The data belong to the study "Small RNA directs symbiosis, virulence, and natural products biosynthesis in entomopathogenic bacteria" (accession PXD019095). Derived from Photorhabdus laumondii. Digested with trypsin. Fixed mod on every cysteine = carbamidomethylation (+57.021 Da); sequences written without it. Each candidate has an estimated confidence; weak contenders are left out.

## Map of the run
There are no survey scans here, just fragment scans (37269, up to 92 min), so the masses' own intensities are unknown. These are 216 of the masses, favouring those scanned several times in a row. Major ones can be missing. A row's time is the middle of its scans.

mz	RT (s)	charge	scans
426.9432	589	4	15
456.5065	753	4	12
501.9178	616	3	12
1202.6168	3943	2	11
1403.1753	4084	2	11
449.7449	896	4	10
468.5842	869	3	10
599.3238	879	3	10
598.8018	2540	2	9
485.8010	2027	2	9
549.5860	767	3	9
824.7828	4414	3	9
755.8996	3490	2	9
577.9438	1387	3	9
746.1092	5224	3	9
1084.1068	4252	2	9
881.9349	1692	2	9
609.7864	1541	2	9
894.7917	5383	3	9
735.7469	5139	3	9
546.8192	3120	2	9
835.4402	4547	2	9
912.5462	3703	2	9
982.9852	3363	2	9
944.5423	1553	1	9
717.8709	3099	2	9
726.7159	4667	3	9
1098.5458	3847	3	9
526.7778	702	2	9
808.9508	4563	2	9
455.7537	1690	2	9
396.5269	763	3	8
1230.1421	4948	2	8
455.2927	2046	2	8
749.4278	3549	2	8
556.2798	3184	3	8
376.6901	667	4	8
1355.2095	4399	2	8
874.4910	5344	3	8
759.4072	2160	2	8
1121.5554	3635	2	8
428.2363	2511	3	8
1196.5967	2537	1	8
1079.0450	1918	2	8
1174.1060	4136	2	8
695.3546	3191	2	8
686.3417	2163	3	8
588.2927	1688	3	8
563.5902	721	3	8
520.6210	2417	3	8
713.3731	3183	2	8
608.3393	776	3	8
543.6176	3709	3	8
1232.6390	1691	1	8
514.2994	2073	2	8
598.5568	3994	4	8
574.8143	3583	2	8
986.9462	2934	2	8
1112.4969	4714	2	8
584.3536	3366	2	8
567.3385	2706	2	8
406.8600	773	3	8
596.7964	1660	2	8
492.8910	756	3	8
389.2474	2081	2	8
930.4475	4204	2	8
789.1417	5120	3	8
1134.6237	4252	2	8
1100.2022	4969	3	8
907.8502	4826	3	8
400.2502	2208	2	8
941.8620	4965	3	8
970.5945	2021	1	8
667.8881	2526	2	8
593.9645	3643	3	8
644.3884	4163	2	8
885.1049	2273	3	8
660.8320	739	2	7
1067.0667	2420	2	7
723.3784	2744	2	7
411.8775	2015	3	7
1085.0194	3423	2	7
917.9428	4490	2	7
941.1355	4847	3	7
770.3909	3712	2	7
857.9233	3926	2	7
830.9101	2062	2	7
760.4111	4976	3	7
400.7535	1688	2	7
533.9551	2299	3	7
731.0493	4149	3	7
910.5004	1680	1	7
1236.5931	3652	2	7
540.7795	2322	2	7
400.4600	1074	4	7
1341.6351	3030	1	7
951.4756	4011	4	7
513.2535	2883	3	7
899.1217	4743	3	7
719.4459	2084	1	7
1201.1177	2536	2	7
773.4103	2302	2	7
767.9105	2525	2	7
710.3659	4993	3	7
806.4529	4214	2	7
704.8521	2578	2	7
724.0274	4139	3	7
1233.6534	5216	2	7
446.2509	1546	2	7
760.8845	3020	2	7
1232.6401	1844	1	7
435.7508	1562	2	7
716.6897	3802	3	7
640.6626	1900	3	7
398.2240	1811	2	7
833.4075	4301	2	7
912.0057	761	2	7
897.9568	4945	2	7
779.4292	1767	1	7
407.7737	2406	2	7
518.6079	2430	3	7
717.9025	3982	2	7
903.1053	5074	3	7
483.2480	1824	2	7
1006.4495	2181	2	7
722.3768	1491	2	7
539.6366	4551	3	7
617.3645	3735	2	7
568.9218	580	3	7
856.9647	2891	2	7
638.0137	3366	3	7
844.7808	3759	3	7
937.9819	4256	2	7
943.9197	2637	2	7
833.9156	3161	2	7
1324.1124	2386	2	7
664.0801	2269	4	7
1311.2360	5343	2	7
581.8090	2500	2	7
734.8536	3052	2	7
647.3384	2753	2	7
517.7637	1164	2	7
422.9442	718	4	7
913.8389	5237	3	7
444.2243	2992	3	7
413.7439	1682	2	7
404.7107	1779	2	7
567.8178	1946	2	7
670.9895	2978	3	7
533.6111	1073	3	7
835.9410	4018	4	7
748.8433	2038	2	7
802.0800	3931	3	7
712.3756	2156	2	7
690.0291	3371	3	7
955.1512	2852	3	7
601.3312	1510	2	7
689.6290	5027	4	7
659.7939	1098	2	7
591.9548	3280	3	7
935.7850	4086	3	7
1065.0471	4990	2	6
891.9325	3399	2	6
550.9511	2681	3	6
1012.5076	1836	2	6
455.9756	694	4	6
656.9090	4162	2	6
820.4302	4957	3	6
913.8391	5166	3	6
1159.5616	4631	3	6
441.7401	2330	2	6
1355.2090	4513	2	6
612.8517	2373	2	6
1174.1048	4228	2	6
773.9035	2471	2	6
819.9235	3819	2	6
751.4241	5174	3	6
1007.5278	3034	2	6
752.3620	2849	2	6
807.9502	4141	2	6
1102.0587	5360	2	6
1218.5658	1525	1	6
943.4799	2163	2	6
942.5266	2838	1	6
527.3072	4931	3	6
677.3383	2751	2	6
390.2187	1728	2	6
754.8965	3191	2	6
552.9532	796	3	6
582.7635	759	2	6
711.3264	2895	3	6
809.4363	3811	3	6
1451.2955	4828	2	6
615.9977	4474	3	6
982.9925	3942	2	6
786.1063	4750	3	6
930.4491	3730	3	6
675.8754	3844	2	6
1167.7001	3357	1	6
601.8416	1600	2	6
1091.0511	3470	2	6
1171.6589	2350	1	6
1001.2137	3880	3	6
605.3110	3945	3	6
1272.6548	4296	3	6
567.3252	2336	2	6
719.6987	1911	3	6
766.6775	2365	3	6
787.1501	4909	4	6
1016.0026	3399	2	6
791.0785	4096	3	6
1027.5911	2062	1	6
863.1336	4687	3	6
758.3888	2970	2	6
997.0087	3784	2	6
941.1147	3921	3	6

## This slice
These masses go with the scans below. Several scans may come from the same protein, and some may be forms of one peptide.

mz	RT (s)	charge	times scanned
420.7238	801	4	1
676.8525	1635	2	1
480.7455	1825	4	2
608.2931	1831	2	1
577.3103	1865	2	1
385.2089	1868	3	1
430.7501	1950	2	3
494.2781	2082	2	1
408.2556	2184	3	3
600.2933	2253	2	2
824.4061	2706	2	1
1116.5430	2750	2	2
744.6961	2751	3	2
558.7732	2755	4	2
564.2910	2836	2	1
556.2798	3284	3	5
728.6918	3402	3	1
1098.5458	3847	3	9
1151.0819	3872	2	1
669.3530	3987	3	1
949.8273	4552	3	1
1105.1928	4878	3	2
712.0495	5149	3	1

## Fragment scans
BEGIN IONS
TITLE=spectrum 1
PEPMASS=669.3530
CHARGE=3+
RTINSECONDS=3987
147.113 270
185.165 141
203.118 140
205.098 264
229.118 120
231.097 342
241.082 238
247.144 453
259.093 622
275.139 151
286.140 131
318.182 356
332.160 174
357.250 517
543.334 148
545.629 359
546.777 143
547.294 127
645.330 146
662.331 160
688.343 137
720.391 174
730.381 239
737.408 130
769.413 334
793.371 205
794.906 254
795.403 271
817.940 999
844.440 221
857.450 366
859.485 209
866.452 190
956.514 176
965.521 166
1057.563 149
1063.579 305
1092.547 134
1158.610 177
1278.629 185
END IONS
Identified fragments:
y1	147.113
internal VE	229.118
a2	231.097
b2-18	241.082
b2	259.093
internal VEG	286.140
y3	357.250
y4	543.334
y14^3	545.629
y6	737.408
y13^2	769.413
y14^2	817.940
y7	866.452
y8	965.521
Sequences that fit:
1. EELPPFNTLVEGHWPLK 0.75
2. FGIVEGLMTTVHATTATQK with an M+1 precursor 0.25
Protein: FtsX-like permease family protein (GPY51_11335, A0A6L9JJ36), if the peptide is right

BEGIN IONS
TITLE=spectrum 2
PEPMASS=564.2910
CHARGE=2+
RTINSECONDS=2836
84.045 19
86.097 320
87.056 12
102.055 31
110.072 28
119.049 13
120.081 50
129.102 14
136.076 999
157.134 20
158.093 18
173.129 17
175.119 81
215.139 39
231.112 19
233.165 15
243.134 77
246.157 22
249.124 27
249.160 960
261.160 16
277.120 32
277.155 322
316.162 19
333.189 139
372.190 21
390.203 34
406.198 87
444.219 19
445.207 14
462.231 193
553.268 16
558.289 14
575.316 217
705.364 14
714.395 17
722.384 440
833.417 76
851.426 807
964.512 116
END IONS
Identified fragments:
imm(E-18)	84.045
imm(L/I)	86.097
imm(E)	102.055
imm(F)	120.081
imm(Y)	136.076
y1-17	158.093
y1	175.119
internal LE-28	215.139
internal FL-28	233.165
internal LE	243.134
y2	246.157
internal EF-28	249.124
a2	249.160
internal FL	261.160
internal EF	277.120
b2	277.155
y3-17	316.162
y3	333.189
internal LEF-18	372.190
internal LEF	390.203
b3	406.198
y4-18	444.219
y4-17	445.207
y4	462.231
b4	553.268
y5-17	558.289
y5	575.316
y6-17	705.364
y6	722.384
y7-18	833.417
y7	851.426
y8	964.512
Sequences that fit:
1. YLEFLESAR 0.99
Protein: YbgC/FadM family acyl-CoA thioesterase (GPY51_11100, A0A6L9JSC0)

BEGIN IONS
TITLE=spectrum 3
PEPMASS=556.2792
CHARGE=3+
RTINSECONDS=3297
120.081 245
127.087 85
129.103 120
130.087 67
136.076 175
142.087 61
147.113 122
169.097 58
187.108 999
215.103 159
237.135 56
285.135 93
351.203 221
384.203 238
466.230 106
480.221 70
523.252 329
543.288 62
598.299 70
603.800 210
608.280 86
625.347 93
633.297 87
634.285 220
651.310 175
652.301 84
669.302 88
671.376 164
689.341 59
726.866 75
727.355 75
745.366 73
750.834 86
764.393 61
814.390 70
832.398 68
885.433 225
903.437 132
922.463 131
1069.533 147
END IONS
Identified fragments: -
Sequences that fit: unknown

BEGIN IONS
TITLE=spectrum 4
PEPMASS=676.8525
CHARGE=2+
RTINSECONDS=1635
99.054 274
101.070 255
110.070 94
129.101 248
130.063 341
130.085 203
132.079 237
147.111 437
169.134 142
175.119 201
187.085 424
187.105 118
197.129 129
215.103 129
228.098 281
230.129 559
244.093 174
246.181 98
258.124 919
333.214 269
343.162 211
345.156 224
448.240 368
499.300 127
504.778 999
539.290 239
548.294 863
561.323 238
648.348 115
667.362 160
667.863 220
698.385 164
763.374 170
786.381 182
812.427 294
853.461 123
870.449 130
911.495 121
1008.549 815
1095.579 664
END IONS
Identified fragments: -
Sequences that fit: no reliable match

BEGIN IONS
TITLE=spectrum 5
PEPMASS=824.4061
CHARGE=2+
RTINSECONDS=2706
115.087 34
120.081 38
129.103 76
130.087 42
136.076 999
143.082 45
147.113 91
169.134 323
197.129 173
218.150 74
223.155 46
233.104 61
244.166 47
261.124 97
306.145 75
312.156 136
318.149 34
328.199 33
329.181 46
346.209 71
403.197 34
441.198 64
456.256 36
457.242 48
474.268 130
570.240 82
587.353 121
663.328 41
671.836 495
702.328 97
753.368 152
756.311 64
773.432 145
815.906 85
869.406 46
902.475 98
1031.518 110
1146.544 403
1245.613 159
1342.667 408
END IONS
Identified fragments:
a2	115.087
y1-18	129.103
y1-17	130.087
imm(Y)	136.076
b2	143.082
y1	147.113
internal PV-28	169.134
internal PV	197.129
y2	218.150
internal YP	261.124
b3	306.145
internal PVD	312.156
y3-18	328.199
y3-17	329.181
y3	346.209
b4	403.197
internal PVDE	441.198
y4-18	456.256
y4-17	457.242
y4	474.268
internal PVDEE	570.240
y5	587.353
y11-17^2	663.328
y11^2	671.836
y12^2	753.368
internal PVDEEW	756.311
y6	773.432
y7	902.475
y8	1031.518
y9	1146.544
y10	1245.613
y11	1342.667
Sequences that fit:
1. AAYPVDEEWLQQAK 0.99
Protein: FtsX-like permease family protein (GPY51_11335, A0A6L9JJ36)

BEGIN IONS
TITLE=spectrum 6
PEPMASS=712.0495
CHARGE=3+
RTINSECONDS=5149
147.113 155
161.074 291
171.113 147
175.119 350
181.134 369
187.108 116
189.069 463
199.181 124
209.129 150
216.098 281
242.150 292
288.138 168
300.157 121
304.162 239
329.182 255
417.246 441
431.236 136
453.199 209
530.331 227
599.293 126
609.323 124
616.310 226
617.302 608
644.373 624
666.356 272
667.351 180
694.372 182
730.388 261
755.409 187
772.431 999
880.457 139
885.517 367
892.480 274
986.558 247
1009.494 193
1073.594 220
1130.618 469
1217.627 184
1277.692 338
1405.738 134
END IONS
Identified fragments:
a2	161.074
y1	175.119
internal VS	187.108
b2	189.069
y3^2	209.129
internal SQ	216.098
internal QL	242.150
b3	288.138
y2	304.162
internal SQL	329.182
y3	417.246
y4	530.331
b6-17	599.293
b6	616.310
y5	644.373
y12-18^2	694.372
y6-17	755.409
y6	772.431
y7	885.517
y8	986.558
y9	1073.594
y10	1130.618
y11	1277.692
y12	1405.738
Sequences that fit:
1. GMVSQLIQFGSTLQNIIER 0.99
Protein: Insecticidal toxin complex protein TcdA1 (tcdA1, Q7N7Y9)

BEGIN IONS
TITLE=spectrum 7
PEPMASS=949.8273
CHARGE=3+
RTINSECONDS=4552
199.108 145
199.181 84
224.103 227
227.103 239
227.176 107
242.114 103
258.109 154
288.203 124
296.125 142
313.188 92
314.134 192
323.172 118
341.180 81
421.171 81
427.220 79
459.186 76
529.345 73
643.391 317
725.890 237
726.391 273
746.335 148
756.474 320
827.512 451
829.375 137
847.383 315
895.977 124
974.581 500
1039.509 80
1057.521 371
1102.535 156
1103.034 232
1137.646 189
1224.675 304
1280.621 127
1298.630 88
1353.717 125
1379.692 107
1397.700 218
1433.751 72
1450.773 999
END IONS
Identified fragments: -
Sequences that fit: no reliable match

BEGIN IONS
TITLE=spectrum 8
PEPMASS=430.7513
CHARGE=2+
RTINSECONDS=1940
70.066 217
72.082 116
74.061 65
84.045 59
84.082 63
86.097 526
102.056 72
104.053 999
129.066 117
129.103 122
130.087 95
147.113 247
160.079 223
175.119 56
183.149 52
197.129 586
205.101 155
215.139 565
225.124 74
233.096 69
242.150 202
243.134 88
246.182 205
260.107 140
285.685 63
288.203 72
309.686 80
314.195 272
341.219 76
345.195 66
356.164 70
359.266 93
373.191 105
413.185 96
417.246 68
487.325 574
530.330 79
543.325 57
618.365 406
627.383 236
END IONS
Identified fragments:
imm(V)	72.082
imm(E-18)	84.045
imm(K-17)	84.082
imm(L/I)	86.097
a1	102.056
imm(M)	104.053
internal GA	129.066
y1-18	129.103
y1-17	130.087
y1	147.113
a2	215.139
b2-18	225.124
internal GAL	242.150
b2	243.134
y2	246.182
internal MGA	260.107
y6^2	309.686
internal GALV	341.219
b3-18	356.164
y3	359.266
internal IMGA	373.191
b4-18	413.185
y5	487.325
y6	618.365
Sequences that fit:
1. EIMGALVK 0.99
Protein: YbgC/FadM family acyl-CoA thioesterase (GPY51_11100, A0A6L9JSC0)

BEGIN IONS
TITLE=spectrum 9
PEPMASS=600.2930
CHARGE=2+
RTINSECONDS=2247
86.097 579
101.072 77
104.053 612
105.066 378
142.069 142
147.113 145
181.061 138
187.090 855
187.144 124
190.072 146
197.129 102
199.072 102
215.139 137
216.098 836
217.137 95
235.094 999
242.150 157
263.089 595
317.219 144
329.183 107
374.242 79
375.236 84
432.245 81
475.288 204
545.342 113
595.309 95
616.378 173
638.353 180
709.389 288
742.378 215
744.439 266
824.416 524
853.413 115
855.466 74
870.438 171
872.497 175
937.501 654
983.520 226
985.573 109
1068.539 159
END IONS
Identified fragments:
imm(L/I)	86.097
imm(Q)	101.072
imm(M)	104.053
y1	147.113
a2	235.094
b2	263.089
internal TQV	329.183
y3	374.242
y4	475.288
y5	638.353
y6	709.389
y7	824.416
y8	937.501
y9	1068.539
Sequences that fit:
1. MMLDAYTQVK 0.99
Protein: Aldehyde dehydrogenase family protein (GPY51_05675, A0A6L9JKY3)

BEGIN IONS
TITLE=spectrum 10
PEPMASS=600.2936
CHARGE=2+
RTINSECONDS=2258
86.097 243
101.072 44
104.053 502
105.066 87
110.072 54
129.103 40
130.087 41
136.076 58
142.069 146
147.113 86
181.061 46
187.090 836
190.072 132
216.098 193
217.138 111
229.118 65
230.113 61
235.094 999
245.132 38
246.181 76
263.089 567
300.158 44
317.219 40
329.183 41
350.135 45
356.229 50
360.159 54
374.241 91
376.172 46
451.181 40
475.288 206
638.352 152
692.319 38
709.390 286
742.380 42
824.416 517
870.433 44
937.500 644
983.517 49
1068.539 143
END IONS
Same precursor as scan 9 and at about the same time. Recurring here: that scan's y1, y3, y4, y5, y6, y7, y8 and y9.
Identified fragments:
imm(L/I)	86.097
imm(Q)	101.072
imm(M)	104.053
y1-18	129.103
y1-17	130.087
imm(Y)	136.076
y1	147.113
internal ML-28	217.138
internal LD	229.118
internal TQ	230.113
a2	235.094
internal ML	245.132
y2	246.181
b2	263.089
internal LDA	300.158
internal TQV	329.183
internal DAY	350.135
y3-18	356.229
internal MLD	360.159
y3	374.241
b3	376.172
internal DAYT	451.181
y4	475.288
y5	638.352
y6	709.390
y7	824.416
y8	937.500
y9	1068.539
Sequences that fit:
1. MMLDAYTQVK 0.99
Protein: Aldehyde dehydrogenase family protein (GPY51_05675, A0A6L9JKY3)

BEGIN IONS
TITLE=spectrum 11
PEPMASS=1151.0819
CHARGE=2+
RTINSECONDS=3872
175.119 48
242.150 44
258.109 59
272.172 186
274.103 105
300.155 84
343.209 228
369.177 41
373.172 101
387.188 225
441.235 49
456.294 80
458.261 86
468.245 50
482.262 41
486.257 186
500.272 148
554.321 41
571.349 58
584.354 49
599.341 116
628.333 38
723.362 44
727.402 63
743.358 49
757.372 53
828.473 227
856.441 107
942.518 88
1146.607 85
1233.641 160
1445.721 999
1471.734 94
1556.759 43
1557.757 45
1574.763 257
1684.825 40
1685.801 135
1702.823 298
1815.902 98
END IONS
Identified fragments:
y1	175.119
internal IQ	242.150
internal QE	258.109
y2	272.172
internal SGE	274.103
internal GEL	300.155
y3	343.209
b4	373.172
internal SGEL	387.188
y4	456.294
a5	458.261
b5-18	468.245
b5	486.257
a6	571.349
y5	584.354
b6	599.341
y13^2	723.362
b7	727.402
y7	828.473
b8	856.441
y8	942.518
y10	1146.607
y11	1233.641
y13	1445.721
y14-18	1556.759
y14-18 M+1	1557.757
y14	1574.763
y15-18	1684.825
y15-17	1685.801
y15	1702.823
y16	1815.902
Sequences that fit:
1. VSGELIQEPDSGFNPFQIAPR 0.99
Protein: FtsX-like permease family protein (GPY51_11335, A0A6L9JJ36)

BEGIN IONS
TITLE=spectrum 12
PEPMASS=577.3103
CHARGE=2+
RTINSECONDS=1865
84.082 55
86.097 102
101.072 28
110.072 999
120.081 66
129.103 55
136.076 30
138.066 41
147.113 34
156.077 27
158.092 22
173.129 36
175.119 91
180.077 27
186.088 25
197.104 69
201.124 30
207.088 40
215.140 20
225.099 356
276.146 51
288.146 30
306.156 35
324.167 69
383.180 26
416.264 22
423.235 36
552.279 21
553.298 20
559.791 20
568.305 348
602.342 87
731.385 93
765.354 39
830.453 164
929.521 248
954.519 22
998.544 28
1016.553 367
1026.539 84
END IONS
Identified fragments:
imm(L/I)	86.097
imm(Q)	101.072
imm(H)	110.072
y1-17	158.092
y1	175.119
a2	197.104
b2-18	207.088
b2	225.099
b3-18	306.156
b3	324.167
y3	416.264
b4	423.235
b5	552.279
precursor-18^2	568.305
y4	602.342
y5	731.385
y6	830.453
y7	929.521
y8-18	998.544
y8	1016.553
Sequences that fit:
1. HSVVEWIQR 0.99
Protein: YbgC/FadM family acyl-CoA thioesterase (GPY51_11100, A0A6L9JSC0)

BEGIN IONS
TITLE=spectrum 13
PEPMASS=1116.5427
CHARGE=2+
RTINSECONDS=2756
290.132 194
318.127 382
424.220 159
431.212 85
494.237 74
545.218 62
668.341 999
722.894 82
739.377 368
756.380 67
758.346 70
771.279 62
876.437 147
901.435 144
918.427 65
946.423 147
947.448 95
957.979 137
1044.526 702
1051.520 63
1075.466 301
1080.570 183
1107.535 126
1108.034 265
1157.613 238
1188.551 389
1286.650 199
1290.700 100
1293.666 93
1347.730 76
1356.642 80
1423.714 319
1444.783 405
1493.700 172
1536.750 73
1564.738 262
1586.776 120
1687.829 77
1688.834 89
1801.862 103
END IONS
Identified fragments:
a2	290.132
b2	318.127
y4	424.220
b3	431.212
y6	668.341
y7	739.377
y8	876.437
y16^2	901.435
a7	918.427
b7	946.423
y17^2	957.979
y10	1044.526
b8	1075.466
precursor-18^2	1107.535
precursor-17^2	1108.034
y11	1157.613
b9	1188.551
y12	1286.650
b11	1356.642
y13	1423.714
b12	1493.700
a13	1536.750
b13	1564.738
y14	1586.776
y15	1687.829
y15 M+1	1688.834
y16	1801.862
Sequences that fit:
1. MWINTYHELPAHAPFGGYK 0.99
Protein: Aldehyde dehydrogenase family protein (GPY51_05675, A0A6L9JKY3)
Looks chimeric with: DVDNTENPGPLPDSVVAHLDK (2+), giving b5 545.218, y10 1080.570, y12 1290.700, y13 1347.730, y14 1444.783

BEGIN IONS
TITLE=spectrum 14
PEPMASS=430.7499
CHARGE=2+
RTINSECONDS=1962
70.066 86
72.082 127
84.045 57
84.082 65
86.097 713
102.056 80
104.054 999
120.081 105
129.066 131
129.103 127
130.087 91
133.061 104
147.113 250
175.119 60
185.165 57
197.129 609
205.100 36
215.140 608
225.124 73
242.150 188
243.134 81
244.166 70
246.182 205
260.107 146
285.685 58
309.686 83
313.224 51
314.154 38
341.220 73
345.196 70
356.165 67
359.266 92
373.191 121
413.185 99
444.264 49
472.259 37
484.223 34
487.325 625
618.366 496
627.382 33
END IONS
The same precursor as scan 8 and at about the same time. Recurring here: scan 8's b2, y1, y2, y3, y5, y6 and y6^2.
Identified fragments:
imm(V)	72.082
imm(E-18)	84.045
imm(K-17)	84.082
imm(L/I)	86.097
a1	102.056
imm(M)	104.054
internal GA	129.066
y1-18	129.103
y1-17	130.087
y1	147.113
a2	215.140
b2-18	225.124
internal GAL	242.150
b2	243.134
y5^2	244.166
y2	246.182
internal MGA	260.107
y6^2	309.686
internal GALV	341.220
b3-18	356.165
y3	359.266
internal IMGA	373.191
b4-18	413.185
b5-18	484.223
y5	487.325
y6	618.366
Sequences that fit:
1. EIMGALVK 0.99
Protein: YbgC/FadM family acyl-CoA thioesterase (GPY51_11100, A0A6L9JSC0)

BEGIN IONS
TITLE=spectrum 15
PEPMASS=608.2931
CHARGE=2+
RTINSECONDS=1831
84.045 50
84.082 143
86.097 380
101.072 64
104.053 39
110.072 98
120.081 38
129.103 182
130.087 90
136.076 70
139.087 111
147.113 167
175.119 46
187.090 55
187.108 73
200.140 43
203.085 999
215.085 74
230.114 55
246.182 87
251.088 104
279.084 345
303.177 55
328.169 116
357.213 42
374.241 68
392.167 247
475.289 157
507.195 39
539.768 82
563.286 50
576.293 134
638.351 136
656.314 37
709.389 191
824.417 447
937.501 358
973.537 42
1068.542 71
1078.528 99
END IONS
Against scan 10, this peptide measures about 16.00 Da heavier. The peaks in common include that scan's y2, y3, y4, y5, y6, y7, y8 and y9. Shifted by that mass: scan 10's b2 to 279.084, b3 to 392.167.
Identified fragments:
imm(Q-17)	84.045
imm(K-17)	84.082
imm(L/I)	86.097
imm(Q)	101.072
imm(M)	104.053
y1-18	129.103
y1-17	130.087
imm(Y)	136.076
y1	147.113
b2-64	215.085
internal TQ	230.114
y2	246.182
a2	251.088
b2	279.084
b3-64	328.169
y3-17	357.213
y3	374.241
b3	392.167
y4	475.289
b4	507.195
precursor-64^2	576.293
y5	638.351
y6	709.389
y7	824.417
y8	937.501
y9	1068.542
Sequences that fit:
1. M[+15.9949]MLDAYTQVK 0.90
2. MM[+15.9949]LDAYTQVK 0.10
Protein: Aldehyde dehydrogenase family protein (GPY51_05675, A0A6L9JKY3)

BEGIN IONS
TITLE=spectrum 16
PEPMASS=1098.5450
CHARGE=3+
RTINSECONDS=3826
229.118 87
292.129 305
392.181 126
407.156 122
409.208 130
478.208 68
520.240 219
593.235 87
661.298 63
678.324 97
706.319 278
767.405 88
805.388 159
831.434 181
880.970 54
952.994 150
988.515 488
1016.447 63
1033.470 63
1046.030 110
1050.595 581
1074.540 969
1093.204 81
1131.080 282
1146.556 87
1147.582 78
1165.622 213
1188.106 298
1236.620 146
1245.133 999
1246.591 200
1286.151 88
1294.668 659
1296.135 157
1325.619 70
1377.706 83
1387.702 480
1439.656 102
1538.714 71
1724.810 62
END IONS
Identified fragments: -
Sequences that fit: not identified

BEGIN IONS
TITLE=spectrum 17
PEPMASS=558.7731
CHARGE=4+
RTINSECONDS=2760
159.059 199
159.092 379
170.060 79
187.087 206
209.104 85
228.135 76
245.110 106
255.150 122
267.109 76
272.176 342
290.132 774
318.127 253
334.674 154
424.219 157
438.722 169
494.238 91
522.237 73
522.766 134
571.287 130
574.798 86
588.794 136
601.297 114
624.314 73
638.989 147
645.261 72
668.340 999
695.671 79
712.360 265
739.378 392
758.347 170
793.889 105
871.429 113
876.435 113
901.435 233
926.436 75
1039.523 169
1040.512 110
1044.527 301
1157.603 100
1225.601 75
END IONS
The same neutral mass as scan 13, at another charge and at about the same time. Shared peaks include scan 13's b2, y4, y6, y7, y8, y10, y11 and y16^2.
Identified fragments:
imm(W)	159.092
internal AH	209.104
internal IN	228.135
internal HE	267.109
a2	290.132
b2	318.127
y6^2	334.674
y4	424.219
y8^2	438.722
internal PFGGY	522.237
y10^2	522.766
y5	571.287
y16^3	601.297
y17^3	638.989
y6	668.340
y13^2	712.360
y7	739.378
y14^2	793.889
y8	876.435
y16^2	901.435
y10	1044.527
y11	1157.603
Sequences that fit:
1. MWINTYHELPAHAPFGGYK 0.99
Protein: Aldehyde dehydrogenase family protein (GPY51_05675, A0A6L9JKY3)

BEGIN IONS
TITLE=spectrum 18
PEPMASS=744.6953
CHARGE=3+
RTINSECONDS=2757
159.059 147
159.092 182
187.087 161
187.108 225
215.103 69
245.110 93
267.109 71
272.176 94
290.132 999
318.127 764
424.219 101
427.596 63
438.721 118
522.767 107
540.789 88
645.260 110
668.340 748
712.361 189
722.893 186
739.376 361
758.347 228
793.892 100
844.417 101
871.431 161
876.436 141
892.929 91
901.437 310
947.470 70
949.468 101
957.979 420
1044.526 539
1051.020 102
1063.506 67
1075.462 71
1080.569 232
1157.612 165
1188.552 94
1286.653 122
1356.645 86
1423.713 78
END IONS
The same neutral mass as scan 17, at another charge and at about the same time. Recurring here: that scan's y8, y8^2, y10, y10^2, y11, y13^2, y14^2 and y16^2.
Identified fragments:
imm(W)	159.092
internal HE	267.109
a2	290.132
b2	318.127
y4	424.219
y8^2	438.721
y10^2	522.767
y6	668.340
y13^2	712.361
y7	739.376
y14^2	793.892
y15^2	844.417
y8	876.436
y16-17^2	892.929
y16^2	901.437
y9	947.470
y17-17^2	949.468
y17^2	957.979
y10	1044.526
y18^2	1051.020
b8	1075.462
y11	1157.612
b9	1188.552
y12	1286.653
b11	1356.645
y13	1423.713
Sequences that fit:
1. MWINTYHELPAHAPFGGYK 0.99
Protein: Aldehyde dehydrogenase family protein (GPY51_05675, A0A6L9JKY3)

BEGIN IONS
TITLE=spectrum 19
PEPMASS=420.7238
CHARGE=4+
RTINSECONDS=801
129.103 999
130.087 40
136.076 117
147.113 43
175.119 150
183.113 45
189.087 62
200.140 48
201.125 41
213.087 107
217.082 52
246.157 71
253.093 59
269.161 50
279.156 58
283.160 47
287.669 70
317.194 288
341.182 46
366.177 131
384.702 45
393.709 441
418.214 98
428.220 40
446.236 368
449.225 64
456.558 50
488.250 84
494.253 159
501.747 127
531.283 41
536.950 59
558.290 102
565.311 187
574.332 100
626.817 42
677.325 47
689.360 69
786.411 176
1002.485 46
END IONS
Identified fragments:
y1	175.119
b2-17	183.113
internal SE-28	189.087
b2	200.140
internal IS	201.125
internal PD	213.087
internal SE	217.082
y2	246.157
internal DH	253.093
y5-17^2	279.156
b5^2	283.160
y5^2	287.669
y3	317.194
internal PDK	341.182
internal LDH	366.177
y7-18^2	384.702
y7^2	393.709
y11^3	418.214
y4-18	428.220
y4	446.236
y8-18^2	449.225
y12^3	456.558
y13^3	494.253
y9^2	501.747
y14^3	536.950
y10^2	558.290
b5	565.311
y5	574.332
y11^2	626.817
y6	689.360
y7	786.411
y9	1002.485
Sequences that fit:
1. AKLDHISEPDKEAAR 0.99
Protein: Adhesin (GPY51_23060, A0A6L9JX79)

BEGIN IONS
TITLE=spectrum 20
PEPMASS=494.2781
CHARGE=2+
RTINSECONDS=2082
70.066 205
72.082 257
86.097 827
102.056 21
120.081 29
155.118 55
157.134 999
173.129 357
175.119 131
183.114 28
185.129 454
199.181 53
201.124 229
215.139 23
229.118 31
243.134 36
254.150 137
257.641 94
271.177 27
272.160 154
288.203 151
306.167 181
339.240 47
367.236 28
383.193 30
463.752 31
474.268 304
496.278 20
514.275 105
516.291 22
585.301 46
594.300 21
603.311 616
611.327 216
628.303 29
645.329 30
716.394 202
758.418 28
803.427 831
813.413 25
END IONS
Identified fragments:
imm(L/I)	86.097
imm(E)	102.056
a2	157.134
internal LS-28	173.129
y1	175.119
internal LS-18	183.114
b2	185.129
internal LS	201.124
internal IE-28	215.139
internal IE	243.134
b3-18	254.150
y2-17	271.177
b3	272.160
y2	288.203
b4-18	367.236
y4	474.268
b5-18	496.278
y5-18	585.301
y5	603.311
y6	716.394
y7	803.427
Sequences that fit:
1. ALSIEGELR 0.99
Protein: YbgC/FadM family acyl-CoA thioesterase (GPY51_11100, A0A6L9JSC0)

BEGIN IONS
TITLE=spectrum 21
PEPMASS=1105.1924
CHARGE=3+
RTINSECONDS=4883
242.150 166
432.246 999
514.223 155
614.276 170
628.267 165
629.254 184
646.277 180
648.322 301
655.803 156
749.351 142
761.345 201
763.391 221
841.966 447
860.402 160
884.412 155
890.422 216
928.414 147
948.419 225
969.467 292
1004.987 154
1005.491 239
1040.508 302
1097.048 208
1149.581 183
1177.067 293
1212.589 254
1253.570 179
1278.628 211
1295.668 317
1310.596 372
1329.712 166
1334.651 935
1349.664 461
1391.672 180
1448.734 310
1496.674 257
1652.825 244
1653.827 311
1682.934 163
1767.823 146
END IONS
Identified fragments: -
Sequences that fit: no peptide assigned

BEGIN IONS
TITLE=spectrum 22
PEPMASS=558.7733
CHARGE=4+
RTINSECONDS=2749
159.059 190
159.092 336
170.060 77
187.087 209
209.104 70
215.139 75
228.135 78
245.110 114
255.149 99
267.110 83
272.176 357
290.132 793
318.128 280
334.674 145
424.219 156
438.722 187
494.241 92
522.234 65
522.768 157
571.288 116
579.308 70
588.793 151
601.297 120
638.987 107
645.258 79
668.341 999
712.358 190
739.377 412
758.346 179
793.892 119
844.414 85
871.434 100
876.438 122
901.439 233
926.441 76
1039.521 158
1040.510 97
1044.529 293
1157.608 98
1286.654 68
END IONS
Same neutral mass as scan 18, at another charge and at about the same time. The peaks in common include scan 18's y10, y10^2, y11, y12, y13^2, y14^2, y15^2 and y16^2.
Identified fragments:
imm(W)	159.092
internal AH	209.104
internal IN	228.135
internal HE	267.110
a2	290.132
b2	318.128
y6^2	334.674
y4	424.219
y8^2	438.722
internal PFGGY	522.234
y10^2	522.768
y5	571.288
y11^2	579.308
y16^3	601.297
y17^3	638.987
y6	668.341
y13^2	712.358
y7	739.377
y14^2	793.892
y15^2	844.414
y8	876.438
y16^2	901.439
y10	1044.529
y11	1157.608
y12	1286.654
Sequences that fit:
1. MWINTYHELPAHAPFGGYK 0.99
Protein: Aldehyde dehydrogenase family protein (GPY51_05675, A0A6L9JKY3)

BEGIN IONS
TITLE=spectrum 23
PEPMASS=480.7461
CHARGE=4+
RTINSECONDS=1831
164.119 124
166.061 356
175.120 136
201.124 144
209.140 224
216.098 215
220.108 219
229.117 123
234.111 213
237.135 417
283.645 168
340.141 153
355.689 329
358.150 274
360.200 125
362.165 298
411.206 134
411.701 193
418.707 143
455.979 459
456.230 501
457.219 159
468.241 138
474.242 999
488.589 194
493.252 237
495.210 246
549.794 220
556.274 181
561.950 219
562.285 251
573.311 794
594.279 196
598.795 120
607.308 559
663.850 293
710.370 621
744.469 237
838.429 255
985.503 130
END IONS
Identified fragments:
y1	175.120
internal ID-28	201.124
a2	209.140
b4-18^2	220.108
internal ID	229.117
b2	237.135
y6^2	355.689
internal HGY	358.150
y3	360.200
y7-17^2	411.206
b7^2	411.701
y15^4	455.979
y4-18	456.230
b4	457.219
b8^2	468.241
y4	474.242
y12^3	488.589
y8^2	493.252
internal HGYH	495.210
y9^2	549.794
y14^3	561.950
y14^3 M+1	562.285
y5	573.311
b5	594.279
y10-17^2	598.795
y10^2	607.308
y11^2	663.850
y6	710.370
y7	838.429
y8	985.503
Sequences that fit:
1. VHGYHIDLFQHVNNAR 0.99
Protein: YbgC/FadM family acyl-CoA thioesterase (GPY51_11100, A0A6L9JSC0)

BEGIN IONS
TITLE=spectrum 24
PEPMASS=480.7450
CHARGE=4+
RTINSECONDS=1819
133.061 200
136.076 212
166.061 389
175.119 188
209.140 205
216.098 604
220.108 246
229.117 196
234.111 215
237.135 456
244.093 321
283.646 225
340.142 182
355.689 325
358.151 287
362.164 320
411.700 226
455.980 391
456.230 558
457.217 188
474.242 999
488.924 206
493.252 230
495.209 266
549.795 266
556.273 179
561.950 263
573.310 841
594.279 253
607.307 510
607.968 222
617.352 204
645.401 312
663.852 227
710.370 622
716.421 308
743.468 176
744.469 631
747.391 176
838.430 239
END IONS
The same precursor as scan 23 and at about the same time. Shared peaks include that scan's y6^2, y7, y8^2, y9^2, y10^2, y11^2, y14^3 and y15^4.
Identified fragments:
imm(Y)	136.076
y1	175.119
a2	209.140
b4-18^2	220.108
b4^2	229.117
b2	237.135
y6^2	355.689
internal HGY	358.151
b7^2	411.700
y15^4	455.980
y4-18	456.230
b4	457.217
y4	474.242
y8^2	493.252
internal HGYH	495.209
y9^2	549.795
y14^3	561.950
y5	573.310
b5	594.279
y10^2	607.307
y11^2	663.852
y6	710.370
y7	838.430
Sequences that fit:
1. VHGYHIDLFQHVNNAR 0.99
Protein: YbgC/FadM family acyl-CoA thioesterase (GPY51_11100, A0A6L9JSC0)

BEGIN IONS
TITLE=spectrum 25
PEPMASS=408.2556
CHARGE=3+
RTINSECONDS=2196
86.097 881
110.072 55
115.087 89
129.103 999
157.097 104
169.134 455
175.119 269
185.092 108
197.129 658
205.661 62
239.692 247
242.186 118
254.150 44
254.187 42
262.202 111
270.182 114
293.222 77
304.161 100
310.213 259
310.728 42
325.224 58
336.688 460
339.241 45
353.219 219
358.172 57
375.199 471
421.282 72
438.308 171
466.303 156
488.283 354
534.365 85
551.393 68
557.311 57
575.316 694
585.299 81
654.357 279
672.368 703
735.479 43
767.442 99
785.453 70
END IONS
Identified fragments: -
Sequences that fit: no reliable match

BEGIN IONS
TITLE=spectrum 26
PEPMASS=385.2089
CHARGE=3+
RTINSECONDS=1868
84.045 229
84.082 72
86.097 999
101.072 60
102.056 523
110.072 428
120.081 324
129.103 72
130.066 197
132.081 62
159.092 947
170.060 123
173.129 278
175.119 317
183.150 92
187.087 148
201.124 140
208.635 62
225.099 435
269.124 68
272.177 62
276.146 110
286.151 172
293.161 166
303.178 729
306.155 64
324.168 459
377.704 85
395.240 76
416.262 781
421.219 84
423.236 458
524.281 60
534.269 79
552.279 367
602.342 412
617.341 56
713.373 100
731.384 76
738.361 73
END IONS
The same neutral mass as scan 12, at another charge and at about the same time. The peaks in common include that scan's b2, b3, b4, b5, y1, y3, y4 and y5.
Identified fragments:
imm(E-18)	84.045
imm(L/I)	86.097
imm(Q)	101.072
imm(E)	102.056
imm(H)	110.072
imm(W)	159.092
y1	175.119
y3^2	208.635
b2	225.099
y2-17	286.151
y4-17^2	293.161
y2	303.178
b3-18	306.155
b3	324.168
a4	395.240
y3	416.262
b4	423.236
a5	524.281
b5-18	534.269
b5	552.279
y4	602.342
y5-18	713.373
y5	731.384
b6	738.361
Sequences that fit:
1. HSVVEWIQR 0.99
Protein: YbgC/FadM family acyl-CoA thioesterase (GPY51_11100, A0A6L9JSC0)

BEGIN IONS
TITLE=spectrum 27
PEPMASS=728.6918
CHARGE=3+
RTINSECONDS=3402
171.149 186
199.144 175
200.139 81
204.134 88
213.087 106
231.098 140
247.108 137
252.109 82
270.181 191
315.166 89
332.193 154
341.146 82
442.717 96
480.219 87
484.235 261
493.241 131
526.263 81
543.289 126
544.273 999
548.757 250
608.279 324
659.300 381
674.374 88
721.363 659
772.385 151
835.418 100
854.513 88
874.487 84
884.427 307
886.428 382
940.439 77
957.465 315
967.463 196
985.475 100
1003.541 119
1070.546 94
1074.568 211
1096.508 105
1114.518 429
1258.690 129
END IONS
Identified fragments: -
Sequences that fit: not identified

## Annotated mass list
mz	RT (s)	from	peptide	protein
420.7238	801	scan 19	AKLDHISEPDKEAAR	Adhesin (A0A6L9JX79)
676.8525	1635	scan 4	unknown	-
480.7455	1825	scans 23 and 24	VHGYHIDLFQHVNNAR	YbgC/FadM family acyl-CoA thioesterase (A0A6L9JSC0)
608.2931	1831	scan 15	M[+15.9949]MLDAYTQVK (site uncertain)	Aldehyde dehydrogenase family protein (A0A6L9JKY3)
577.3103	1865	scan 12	HSVVEWIQR	YbgC/FadM family acyl-CoA thioesterase (A0A6L9JSC0)
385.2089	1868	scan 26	HSVVEWIQR	YbgC/FadM family acyl-CoA thioesterase (A0A6L9JSC0)
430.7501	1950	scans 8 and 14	EIMGALVK	YbgC/FadM family acyl-CoA thioesterase (A0A6L9JSC0)
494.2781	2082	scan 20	ALSIEGELR	YbgC/FadM family acyl-CoA thioesterase (A0A6L9JSC0)
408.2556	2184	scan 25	unknown	-
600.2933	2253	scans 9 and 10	MMLDAYTQVK	Aldehyde dehydrogenase family protein (A0A6L9JKY3)
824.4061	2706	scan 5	AAYPVDEEWLQQAK	FtsX-like permease family protein (A0A6L9JJ36)
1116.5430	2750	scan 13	MWINTYHELPAHAPFGGYK	Aldehyde dehydrogenase family protein (A0A6L9JKY3)
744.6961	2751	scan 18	MWINTYHELPAHAPFGGYK	Aldehyde dehydrogenase family protein (A0A6L9JKY3)
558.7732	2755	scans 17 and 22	MWINTYHELPAHAPFGGYK	Aldehyde dehydrogenase family protein (A0A6L9JKY3)
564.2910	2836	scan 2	YLEFLESAR	YbgC/FadM family acyl-CoA thioesterase (A0A6L9JSC0)
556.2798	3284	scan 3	unknown	-
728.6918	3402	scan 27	unknown	-
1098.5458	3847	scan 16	unknown	-
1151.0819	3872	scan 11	VSGELIQEPDSGFNPFQIAPR	FtsX-like permease family protein (A0A6L9JJ36)
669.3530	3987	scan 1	EELPPFNTLVEGHWPLK (uncertain)	FtsX-like permease family protein (A0A6L9JJ36), if the peptide is right
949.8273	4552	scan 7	unknown	-
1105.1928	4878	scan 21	unknown	-
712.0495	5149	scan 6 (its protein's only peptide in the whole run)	GMVSQLIQFGSTLQNIIER	tcdA1 (rests on one peptide)

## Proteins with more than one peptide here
- Scans 2, 8, 12, 14, 20, 23, 24 and 26: 5 peptides of YbgC/FadM family acyl-CoA thioesterase (GPY51_11100, A0A6L9JSC0). These scans cover residues 7-31, 38-46 and 116-132 of its 135 residues.
- Scans 5 and 11: 2 peptides of FtsX-like permease family protein (GPY51_11335, A0A6L9JJ36). These scans cover residues 59-72 and 153-173 of its 810 residues. Scan 1 may belong here too.
- Scans 9, 10, 13, 15, 17, 18 and 22: 2 peptides of Aldehyde dehydrogenase family protein (GPY51_05675, A0A6L9JKY3). These scans cover residues 447-465 and 476-485 of its 494 residues.